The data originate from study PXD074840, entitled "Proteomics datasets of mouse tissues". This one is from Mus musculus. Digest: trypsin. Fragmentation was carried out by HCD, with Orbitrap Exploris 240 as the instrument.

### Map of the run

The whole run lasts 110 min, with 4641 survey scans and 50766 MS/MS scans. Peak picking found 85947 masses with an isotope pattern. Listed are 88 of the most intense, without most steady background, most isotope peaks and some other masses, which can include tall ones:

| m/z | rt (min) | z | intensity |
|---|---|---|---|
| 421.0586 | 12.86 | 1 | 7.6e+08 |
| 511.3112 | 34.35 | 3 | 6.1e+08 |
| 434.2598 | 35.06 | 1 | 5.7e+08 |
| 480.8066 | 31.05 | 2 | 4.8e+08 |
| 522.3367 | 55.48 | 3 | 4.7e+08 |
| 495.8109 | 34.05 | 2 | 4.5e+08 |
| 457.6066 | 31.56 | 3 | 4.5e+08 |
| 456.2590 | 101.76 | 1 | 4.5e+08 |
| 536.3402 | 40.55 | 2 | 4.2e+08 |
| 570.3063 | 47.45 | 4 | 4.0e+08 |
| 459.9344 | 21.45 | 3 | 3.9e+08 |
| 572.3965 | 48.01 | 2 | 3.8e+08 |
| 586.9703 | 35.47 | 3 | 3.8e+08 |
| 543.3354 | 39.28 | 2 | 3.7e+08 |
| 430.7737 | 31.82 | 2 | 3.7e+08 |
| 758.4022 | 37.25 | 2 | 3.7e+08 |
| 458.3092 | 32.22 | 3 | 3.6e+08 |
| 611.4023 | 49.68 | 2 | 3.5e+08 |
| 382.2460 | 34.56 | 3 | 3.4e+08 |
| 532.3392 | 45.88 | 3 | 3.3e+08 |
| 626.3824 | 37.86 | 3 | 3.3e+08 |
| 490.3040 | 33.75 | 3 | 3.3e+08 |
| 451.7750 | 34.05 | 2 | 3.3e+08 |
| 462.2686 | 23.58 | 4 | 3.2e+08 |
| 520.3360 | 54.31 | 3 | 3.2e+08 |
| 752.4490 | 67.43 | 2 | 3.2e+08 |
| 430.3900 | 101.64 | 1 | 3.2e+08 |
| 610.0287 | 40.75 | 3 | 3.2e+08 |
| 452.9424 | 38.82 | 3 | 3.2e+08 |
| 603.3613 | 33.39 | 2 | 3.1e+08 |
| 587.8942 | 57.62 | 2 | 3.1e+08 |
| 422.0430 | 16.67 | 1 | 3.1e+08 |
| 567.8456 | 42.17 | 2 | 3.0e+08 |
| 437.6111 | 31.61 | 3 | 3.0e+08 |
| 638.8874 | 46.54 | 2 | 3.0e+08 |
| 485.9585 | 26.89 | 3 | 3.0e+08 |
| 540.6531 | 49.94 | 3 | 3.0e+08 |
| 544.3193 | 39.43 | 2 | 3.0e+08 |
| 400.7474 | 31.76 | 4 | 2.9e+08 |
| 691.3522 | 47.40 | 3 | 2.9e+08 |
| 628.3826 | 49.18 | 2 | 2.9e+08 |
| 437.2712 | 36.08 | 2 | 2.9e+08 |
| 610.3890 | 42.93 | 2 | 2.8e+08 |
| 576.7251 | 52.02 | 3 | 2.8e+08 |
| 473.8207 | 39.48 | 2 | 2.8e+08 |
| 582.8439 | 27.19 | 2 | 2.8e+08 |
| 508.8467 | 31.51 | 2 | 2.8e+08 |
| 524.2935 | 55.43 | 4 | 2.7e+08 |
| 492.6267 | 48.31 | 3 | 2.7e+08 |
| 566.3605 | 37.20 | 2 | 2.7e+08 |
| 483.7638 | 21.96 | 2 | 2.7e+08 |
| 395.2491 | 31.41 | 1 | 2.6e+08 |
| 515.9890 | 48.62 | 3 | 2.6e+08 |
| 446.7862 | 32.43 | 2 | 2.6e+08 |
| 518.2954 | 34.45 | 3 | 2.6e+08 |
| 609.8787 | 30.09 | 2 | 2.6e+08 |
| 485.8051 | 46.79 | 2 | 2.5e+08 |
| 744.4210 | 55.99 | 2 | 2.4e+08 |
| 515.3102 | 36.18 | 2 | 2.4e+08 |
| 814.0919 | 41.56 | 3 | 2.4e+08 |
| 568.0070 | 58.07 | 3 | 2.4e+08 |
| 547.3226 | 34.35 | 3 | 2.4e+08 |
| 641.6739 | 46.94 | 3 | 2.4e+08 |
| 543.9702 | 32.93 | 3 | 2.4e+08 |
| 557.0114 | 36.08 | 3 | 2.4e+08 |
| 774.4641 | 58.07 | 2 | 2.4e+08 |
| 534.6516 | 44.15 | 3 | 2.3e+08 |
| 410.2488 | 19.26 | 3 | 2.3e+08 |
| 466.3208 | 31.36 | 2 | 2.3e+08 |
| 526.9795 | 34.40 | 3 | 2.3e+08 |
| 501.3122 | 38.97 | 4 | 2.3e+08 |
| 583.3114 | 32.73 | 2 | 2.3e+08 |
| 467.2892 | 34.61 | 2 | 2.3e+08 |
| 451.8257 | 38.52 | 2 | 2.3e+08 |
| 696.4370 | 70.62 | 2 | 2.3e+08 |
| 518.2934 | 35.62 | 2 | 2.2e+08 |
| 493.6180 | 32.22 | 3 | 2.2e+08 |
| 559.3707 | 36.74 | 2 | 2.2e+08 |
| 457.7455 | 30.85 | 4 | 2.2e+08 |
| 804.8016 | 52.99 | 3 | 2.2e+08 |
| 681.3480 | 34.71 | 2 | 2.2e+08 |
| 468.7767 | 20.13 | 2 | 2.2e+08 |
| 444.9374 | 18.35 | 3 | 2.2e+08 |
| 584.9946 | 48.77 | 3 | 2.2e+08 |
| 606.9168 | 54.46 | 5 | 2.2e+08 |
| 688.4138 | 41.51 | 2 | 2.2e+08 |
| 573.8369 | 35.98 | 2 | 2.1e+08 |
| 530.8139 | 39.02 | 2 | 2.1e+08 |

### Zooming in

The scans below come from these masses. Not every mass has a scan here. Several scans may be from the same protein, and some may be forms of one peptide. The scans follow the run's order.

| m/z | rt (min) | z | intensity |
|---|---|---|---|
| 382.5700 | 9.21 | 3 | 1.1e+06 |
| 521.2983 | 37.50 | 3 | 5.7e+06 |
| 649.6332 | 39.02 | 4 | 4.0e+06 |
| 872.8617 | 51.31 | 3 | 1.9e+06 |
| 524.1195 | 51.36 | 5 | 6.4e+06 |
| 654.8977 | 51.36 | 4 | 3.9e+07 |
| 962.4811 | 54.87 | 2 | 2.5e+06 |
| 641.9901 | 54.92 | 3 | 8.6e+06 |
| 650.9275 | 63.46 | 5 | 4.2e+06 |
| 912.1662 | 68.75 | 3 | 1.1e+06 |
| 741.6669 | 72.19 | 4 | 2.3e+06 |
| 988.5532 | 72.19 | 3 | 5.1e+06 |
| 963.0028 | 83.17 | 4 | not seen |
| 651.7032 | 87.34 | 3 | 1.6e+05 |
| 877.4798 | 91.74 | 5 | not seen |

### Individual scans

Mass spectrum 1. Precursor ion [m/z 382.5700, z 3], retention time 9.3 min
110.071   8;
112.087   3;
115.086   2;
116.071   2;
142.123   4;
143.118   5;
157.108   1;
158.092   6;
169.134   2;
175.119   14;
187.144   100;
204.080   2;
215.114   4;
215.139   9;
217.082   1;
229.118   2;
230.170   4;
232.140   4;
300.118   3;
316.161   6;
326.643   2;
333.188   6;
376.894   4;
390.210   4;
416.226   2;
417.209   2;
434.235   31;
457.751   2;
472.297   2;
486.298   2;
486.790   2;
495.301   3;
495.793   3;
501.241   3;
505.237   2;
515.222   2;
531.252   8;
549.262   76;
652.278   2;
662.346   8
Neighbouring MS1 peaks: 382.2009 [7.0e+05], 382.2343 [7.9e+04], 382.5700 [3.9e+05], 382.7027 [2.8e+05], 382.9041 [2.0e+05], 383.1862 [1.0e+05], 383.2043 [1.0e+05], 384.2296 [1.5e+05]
Putative peptide: RQSEIK[TMT6plex]R (prob. 0.45); or [TMT6plex]-ARAALTSAR (prob. 0.25)
The fragments do not clearly separate these candidates.
Assignments (best match):
imm(R-NH3): 112.087
y1-H2O: 157.108
y1-NH3: 158.092
y1: 175.119
tag ion: 230.170
prec-NH3(3+): 376.894
b6(2+): 486.298
y6-NH3(2+): 486.790
y6(2+): 495.301
b4: 501.241

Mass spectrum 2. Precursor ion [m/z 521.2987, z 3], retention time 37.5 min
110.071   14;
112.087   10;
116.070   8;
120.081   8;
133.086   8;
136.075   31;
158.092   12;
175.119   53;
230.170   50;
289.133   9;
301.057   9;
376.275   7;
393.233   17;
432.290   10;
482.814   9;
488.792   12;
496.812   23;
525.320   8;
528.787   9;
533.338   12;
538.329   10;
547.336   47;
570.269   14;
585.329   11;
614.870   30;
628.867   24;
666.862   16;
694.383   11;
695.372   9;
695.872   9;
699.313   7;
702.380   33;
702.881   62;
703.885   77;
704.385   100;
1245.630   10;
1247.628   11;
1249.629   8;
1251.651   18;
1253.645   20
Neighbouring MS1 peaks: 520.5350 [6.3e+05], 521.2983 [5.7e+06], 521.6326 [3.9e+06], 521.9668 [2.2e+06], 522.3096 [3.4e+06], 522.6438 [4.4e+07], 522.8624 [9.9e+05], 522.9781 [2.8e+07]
Putative peptide: [TMT6plex]-YIK[TMT6plex]ETYMR (prob. 0.99)
Assignments:
imm(R-NH3): 112.087
imm(Y): 136.075
y1-NH3: 158.092
y1: 175.119
tag ion: 230.170
y2-NH3: 289.133
b1: 393.233
b3(2+): 432.290
b4(2+): 496.812
y6(2+): 528.787
b5-H2O(2+): 538.329
b5(2+): 547.336
y4: 570.269
y7(2+): 585.329
b6(2+): 628.867
b7(2+): 694.383
y5: 699.313

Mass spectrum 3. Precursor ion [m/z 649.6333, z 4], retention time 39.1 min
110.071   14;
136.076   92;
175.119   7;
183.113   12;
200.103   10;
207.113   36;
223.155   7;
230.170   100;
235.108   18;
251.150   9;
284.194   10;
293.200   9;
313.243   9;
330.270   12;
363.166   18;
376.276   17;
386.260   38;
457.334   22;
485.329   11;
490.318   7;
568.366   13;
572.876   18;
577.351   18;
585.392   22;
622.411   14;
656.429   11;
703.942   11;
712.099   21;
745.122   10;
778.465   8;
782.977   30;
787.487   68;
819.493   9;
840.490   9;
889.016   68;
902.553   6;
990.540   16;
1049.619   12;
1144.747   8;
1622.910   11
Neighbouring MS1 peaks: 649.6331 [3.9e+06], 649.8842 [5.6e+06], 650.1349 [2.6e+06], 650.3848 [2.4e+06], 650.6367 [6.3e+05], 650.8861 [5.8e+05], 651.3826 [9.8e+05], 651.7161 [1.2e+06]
Putative peptide: YAQVK[TMT6plex]PDGTYVK[TMT6plex]PLSNK[TMT6plex] (prob. 0.99)
Assignments:
imm(Y): 136.076
int(AQ): 200.103
a2: 207.113
tag ion: 230.170
b2: 235.108
b3: 363.166
y1: 376.276
int(VK[TMT6plex]): 457.334
y2: 490.318
y6(2+): 572.876
y3: 577.351
int(QVK[TMT6plex]): 585.392
y7(2+): 622.411
int(AQVK[TMT6plex]): 656.429
y8(2+): 703.942
y13(3+): 712.099
y14(3+): 745.122
y10(2+): 782.977
y5: 787.487
b5: 819.493
y11(2+): 840.490
y12(2+): 889.016
y6: 1144.747

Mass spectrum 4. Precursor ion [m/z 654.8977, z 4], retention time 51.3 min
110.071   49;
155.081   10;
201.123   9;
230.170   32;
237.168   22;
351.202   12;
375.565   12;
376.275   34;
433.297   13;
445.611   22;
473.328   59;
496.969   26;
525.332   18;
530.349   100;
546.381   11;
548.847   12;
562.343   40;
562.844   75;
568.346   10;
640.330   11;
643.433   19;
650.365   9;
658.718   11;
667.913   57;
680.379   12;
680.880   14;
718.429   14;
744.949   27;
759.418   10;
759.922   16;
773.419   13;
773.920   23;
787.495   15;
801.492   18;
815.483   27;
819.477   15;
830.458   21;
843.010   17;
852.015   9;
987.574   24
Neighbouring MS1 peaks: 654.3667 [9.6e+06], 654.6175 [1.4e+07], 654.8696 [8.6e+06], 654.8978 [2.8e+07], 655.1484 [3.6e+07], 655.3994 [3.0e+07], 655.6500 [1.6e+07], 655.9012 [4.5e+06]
Putative peptide: [TMT6plex]-EIGTHK[TMT6plex]PLPGITVGDIGPK[TMT6plex] (prob. 0.99)
Assignments:
imm(H): 110.071
int(PG): 155.081
int(TV): 201.123
tag ion: 230.170
y2(2+): 237.168
b6(3+): 375.565
y1: 376.275
b8(3+): 445.611
y2: 473.328
b10(3+): 496.969
y3: 530.349
b6(2+): 562.844
b12(3+): 568.346
y4: 643.433
b15(3+): 658.718
b8(2+): 667.913
b10(2+): 744.949
b11(2+): 801.492
y6: 815.483
b12-H2O(2+): 843.010
b12(2+): 852.015
b15(2+): 987.574

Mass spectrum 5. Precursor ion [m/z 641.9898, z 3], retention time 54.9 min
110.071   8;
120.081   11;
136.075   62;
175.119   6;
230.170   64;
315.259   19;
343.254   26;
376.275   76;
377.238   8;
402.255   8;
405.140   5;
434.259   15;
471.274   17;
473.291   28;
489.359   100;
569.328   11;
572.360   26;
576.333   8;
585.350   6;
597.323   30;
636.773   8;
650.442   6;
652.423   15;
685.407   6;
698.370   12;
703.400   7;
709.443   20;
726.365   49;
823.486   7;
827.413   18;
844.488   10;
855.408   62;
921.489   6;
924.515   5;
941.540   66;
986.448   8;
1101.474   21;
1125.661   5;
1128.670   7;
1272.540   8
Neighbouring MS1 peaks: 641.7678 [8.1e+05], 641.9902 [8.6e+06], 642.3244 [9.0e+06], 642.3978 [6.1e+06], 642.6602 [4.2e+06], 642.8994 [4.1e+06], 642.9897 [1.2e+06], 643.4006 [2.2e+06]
Putative peptide: [TMT6plex]-FGYEEMDNGYLK[TMT6plex] (prob. 0.99)
Assignments:
imm(F): 120.081
imm(Y): 136.075
tag ion: 230.170
y1: 376.275
b1: 377.238
b2: 434.259
y2: 489.359
a3: 569.328
b3: 597.323
y3: 652.423
a4: 698.370
y4: 709.443
b4: 726.365
y5: 823.486
a5: 827.413
b5: 855.408
y6-NH3: 921.489
b6: 986.448
b7: 1101.474
b9: 1272.540

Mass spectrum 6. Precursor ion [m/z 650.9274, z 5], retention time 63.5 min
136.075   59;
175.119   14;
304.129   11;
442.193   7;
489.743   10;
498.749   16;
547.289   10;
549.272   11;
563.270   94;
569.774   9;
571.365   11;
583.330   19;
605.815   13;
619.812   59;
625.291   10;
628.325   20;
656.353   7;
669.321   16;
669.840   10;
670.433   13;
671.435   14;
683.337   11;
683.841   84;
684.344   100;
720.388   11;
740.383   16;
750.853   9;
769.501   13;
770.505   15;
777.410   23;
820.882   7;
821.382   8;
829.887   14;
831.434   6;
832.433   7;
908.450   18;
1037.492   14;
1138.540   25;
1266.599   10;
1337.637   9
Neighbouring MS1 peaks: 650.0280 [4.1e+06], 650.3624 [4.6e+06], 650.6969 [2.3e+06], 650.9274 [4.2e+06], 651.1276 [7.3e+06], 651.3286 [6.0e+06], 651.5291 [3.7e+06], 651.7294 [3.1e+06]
Putative peptide: [TMT6plex]-WMHPSQELQIIGTYAQTEMGHGTHLR (prob. 0.99)
Assignments:
imm(Y): 136.075
y1: 175.119
int(PSQE): 442.193
b6-H2O(2+): 489.743
b6(2+): 498.749
b2: 547.289
b7(2+): 563.270
y10(2+): 569.774
y5: 583.330
b8(2+): 619.812
y11-NH3(2+): 625.291
a3: 656.353
y12(2+): 669.321
int(PSQELQ): 683.337
b9(2+): 683.841
b3: 684.344
y6: 720.388
b10(2+): 740.383
y13(2+): 750.853
y7: 777.410
y15-H2O(2+): 820.882
y15-NH3(2+): 821.382
y15(2+): 829.887
y8: 908.450
y9: 1037.492
y10: 1138.540
y11: 1266.599
y12: 1337.637

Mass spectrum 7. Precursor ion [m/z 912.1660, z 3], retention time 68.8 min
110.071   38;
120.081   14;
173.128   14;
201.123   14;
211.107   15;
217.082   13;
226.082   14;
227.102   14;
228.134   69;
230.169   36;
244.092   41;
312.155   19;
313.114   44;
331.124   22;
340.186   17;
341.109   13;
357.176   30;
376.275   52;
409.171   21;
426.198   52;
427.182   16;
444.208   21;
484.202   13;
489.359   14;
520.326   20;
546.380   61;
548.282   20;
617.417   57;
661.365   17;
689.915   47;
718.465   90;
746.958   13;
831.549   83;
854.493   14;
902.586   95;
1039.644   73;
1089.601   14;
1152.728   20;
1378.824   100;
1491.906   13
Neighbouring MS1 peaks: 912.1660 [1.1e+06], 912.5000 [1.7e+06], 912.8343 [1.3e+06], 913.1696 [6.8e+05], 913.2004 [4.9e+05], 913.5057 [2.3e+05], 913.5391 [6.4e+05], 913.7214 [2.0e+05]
Putative peptide: INESIGQGDLSELPELHALTAGLK[TMT6plex] (prob. 0.99)
Assignments:
imm(H): 110.071
int(SI-CO): 173.128
int(SI): 201.123
b2-NH3: 211.107
int(ES): 217.082
int(NE-H2O): 226.082
int(PE): 227.102
b2: 228.134
tag ion: 230.169
int(NE): 244.092
int(NES-H2O): 313.114
int(NES): 331.124
int(ELP): 340.186
b3: 357.176
y1: 376.275
b4-H2O: 426.198
b4-NH3: 427.182
b4: 444.208
y2: 489.359
y8(2+): 520.326
y3: 546.380
int(PELHA): 548.282
y4: 617.417
int(PELHAL): 661.365
y11(2+): 689.915
y5: 718.465
y6: 831.549
y14(2+): 854.493
y7: 902.586
y8: 1039.644
y19(2+): 1089.601
y9: 1152.728
y11: 1378.824
y12: 1491.906

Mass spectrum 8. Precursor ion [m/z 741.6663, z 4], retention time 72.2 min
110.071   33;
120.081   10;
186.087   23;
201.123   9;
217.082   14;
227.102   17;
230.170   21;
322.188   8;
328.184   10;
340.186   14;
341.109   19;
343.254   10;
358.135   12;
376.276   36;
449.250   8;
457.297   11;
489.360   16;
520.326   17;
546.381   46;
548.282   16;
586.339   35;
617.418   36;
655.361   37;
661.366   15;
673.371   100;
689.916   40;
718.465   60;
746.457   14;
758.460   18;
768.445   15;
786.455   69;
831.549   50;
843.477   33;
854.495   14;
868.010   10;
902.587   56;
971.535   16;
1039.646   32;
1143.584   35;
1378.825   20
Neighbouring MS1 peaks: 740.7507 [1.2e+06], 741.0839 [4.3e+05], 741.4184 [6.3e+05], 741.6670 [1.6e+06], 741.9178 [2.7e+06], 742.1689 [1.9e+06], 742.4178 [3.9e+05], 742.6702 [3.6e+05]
Compared with scan 7, this peptide measures about 229.16 Da heavier. Shared peaks include that scan's y5, y6, y7, y8, y8(2+), y11, y11(2+) and y14(2+). Shifted by that mass: scan 7's b2 to 457.297, b3 to 586.339, b4 to 673.371.
Putative peptide: [TMT6plex]-INESIGQGDLSELPELHALTAGLK[TMT6plex] (prob. 0.99)
Assignments:
imm(H): 110.071
int(GQ): 186.087
int(SI): 201.123
int(ES): 217.082
int(PE): 227.102
tag ion: 230.170
int(LHA): 322.188
int(ELP): 340.186
b1: 343.254
int(GQGD): 358.135
y1: 376.276
b2: 457.297
y2: 489.360
y8(2+): 520.326
y3: 546.381
int(PELHA): 548.282
b3: 586.339
y4: 617.418
b4-H2O: 655.361
int(PELHAL): 661.366
b4: 673.371
y11(2+): 689.916
y5: 718.465
y12(2+): 746.457
a5: 758.460
b5-H2O: 768.445
b5: 786.455
y6: 831.549
b6: 843.477
y14(2+): 854.495
y7: 902.587
b7: 971.535
y8: 1039.646
b9: 1143.584
y11: 1378.825

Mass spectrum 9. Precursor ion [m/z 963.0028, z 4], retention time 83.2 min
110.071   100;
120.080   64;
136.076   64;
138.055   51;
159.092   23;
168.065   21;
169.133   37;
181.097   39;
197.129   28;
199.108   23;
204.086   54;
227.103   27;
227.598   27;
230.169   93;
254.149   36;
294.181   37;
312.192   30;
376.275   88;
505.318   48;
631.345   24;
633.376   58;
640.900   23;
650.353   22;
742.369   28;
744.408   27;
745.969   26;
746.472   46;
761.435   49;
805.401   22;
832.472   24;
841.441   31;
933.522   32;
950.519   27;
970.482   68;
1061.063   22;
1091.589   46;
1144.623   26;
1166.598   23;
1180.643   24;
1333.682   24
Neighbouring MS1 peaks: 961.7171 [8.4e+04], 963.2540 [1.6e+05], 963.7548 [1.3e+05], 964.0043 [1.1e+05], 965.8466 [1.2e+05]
Putative peptide: LHMVNFVEPVGLNYSMFIPTLLNQGTTAQQEK[TMT6plex] (prob. 0.90)
Assignments:
imm(H): 110.071
imm(F): 120.080
imm(Y): 136.076
int(PV-CO): 169.133
int(PT-H2O): 181.097
int(PV): 197.129
int(PT): 199.108
int(EP): 227.103
tag ion: 230.169
int(PVG): 254.149
int(IPT-H2O): 294.181
int(IPT): 312.192
y1: 376.275
y2: 505.318
y3: 633.376
b6: 742.369
y4-NH3: 744.408
y4: 761.435
y5: 832.472
b7: 841.441
y6: 933.522
b8: 970.482
y8: 1091.589
b10: 1166.598
y10: 1333.682

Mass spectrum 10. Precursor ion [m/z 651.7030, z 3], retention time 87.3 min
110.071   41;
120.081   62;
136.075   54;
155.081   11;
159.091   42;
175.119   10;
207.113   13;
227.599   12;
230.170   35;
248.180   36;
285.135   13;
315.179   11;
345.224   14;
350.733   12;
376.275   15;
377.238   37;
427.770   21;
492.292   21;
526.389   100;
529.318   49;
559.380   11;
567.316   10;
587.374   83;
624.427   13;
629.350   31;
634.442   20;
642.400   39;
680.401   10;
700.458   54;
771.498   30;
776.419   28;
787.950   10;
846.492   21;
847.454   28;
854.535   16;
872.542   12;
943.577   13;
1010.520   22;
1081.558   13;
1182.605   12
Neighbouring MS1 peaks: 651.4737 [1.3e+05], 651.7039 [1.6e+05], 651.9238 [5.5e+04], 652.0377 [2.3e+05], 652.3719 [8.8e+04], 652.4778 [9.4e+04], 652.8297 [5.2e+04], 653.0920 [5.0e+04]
Putative peptide: [TMT6plex]-FPLLATAYAFHFLGR (prob. 0.99)
Assignments:
imm(H): 110.071
imm(F): 120.081
imm(Y): 136.075
y1: 175.119
tag ion: 230.170
int(FH): 285.135
y5(2+): 315.179
y3: 345.224
b1: 377.238
y4: 492.292
a3: 559.380
b3: 587.374
y5: 629.350
b4: 700.458
b5: 771.498
y6: 776.419
y7: 847.454
b6-H2O: 854.535
b6: 872.542
b7: 943.577
y8: 1010.520
y9: 1081.558
y10: 1182.605

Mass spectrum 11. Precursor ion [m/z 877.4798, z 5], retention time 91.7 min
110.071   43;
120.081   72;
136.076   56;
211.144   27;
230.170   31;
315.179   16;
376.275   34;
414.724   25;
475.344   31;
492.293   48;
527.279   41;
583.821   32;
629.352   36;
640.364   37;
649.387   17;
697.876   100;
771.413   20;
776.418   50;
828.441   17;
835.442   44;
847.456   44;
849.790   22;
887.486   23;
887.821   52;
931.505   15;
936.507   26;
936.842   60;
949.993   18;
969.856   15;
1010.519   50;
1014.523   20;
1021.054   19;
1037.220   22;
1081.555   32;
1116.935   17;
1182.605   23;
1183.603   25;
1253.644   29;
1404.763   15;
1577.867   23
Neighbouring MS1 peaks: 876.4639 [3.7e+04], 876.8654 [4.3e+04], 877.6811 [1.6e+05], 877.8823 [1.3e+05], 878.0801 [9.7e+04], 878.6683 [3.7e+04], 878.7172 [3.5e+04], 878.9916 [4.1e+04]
Relative to scan 10, this peptide measures about 2430.28 Da heavier. Shared peaks include scan 10's y4, y5, y5(2+), y6, y7, y8, y9 and y10.
Putative peptide: [TMT6plex]-RSEPEPQILDFQTQQYK[TMT6plex]LFPLLATAYAFHFLGR (prob. 0.99)
Assignments:
imm(H): 110.071
imm(F): 120.081
imm(Y): 136.076
int(PL): 211.144
tag ion: 230.170
y5(2+): 315.179
b5(2+): 414.724
y4: 492.293
b7(2+): 527.279
b8(2+): 583.821
y5: 629.352
b9(2+): 640.364
int(QYK[TMT6plex]): 649.387
b10(2+): 697.876
b11(2+): 771.413
y6: 776.418
b5: 828.441
b12(2+): 835.442
y7: 847.456
b17(3+): 849.790
b18(3+): 887.486
b18(3+) isotope: 887.821
b19(3+): 936.507
b19(3+) isotope: 936.842
b14(2+): 949.993
y8: 1010.519
y9: 1081.555
y10: 1182.605
y10 isotope: 1183.603
y11: 1253.644

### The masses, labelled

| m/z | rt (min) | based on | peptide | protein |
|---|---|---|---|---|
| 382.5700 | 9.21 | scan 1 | RQSEIK[TMT6plex]R (only a guess) | Acox1 (or a close relative), if the peptide is right |
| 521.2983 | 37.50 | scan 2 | [TMT6plex]-YIK[TMT6plex]ETYMR | Acox1 |
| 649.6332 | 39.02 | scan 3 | YAQVK[TMT6plex]PDGTYVK[TMT6plex]PLSNK[TMT6plex] | Acox1 |
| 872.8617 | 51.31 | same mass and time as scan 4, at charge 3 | [TMT6plex]-EIGTHK[TMT6plex]PLPGITVGDIGPK[TMT6plex] | Acox1 |
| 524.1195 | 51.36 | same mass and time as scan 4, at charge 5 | [TMT6plex]-EIGTHK[TMT6plex]PLPGITVGDIGPK[TMT6plex] | Acox1 |
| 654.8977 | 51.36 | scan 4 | [TMT6plex]-EIGTHK[TMT6plex]PLPGITVGDIGPK[TMT6plex] | Acox1 |
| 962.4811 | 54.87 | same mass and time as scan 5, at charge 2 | [TMT6plex]-FGYEEMDNGYLK[TMT6plex] | Acox1 |
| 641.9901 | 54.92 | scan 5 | [TMT6plex]-FGYEEMDNGYLK[TMT6plex] | Acox1 |
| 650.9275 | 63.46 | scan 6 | [TMT6plex]-WMHPSQELQIIGTYAQTEMGHGTHLR | Acox1 |
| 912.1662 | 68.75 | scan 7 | INESIGQGDLSELPELHALTAGLK[TMT6plex] | Acox1 |
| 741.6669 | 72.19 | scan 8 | [TMT6plex]-INESIGQGDLSELPELHALTAGLK[TMT6plex] | Acox1 |
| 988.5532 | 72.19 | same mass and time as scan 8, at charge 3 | [TMT6plex]-INESIGQGDLSELPELHALTAGLK[TMT6plex] | Acox1 |
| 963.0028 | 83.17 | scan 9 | LHMVNFVEPVGLNYSMFIPTLLNQGTTAQQEK[TMT6plex] | Acox1 |
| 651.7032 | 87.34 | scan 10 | [TMT6plex]-FPLLATAYAFHFLGR | Acox1 |
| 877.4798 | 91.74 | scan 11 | [TMT6plex]-RSEPEPQILDFQTQQYK[TMT6plex]LFPLLATAYAFHFLGR | Acox1 |

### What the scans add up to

- Scans 2, 3, 4, 5, 6, 7, 8, 9, 10 and 11: 9 peptides of Peroxisomal acyl-coenzyme A oxidase 1 (Acox1, Q9R0H0). These scans cover residues 91-148, 211-241, 256-272 and 314-378 of its 661 residues. Scan 1 may belong here too.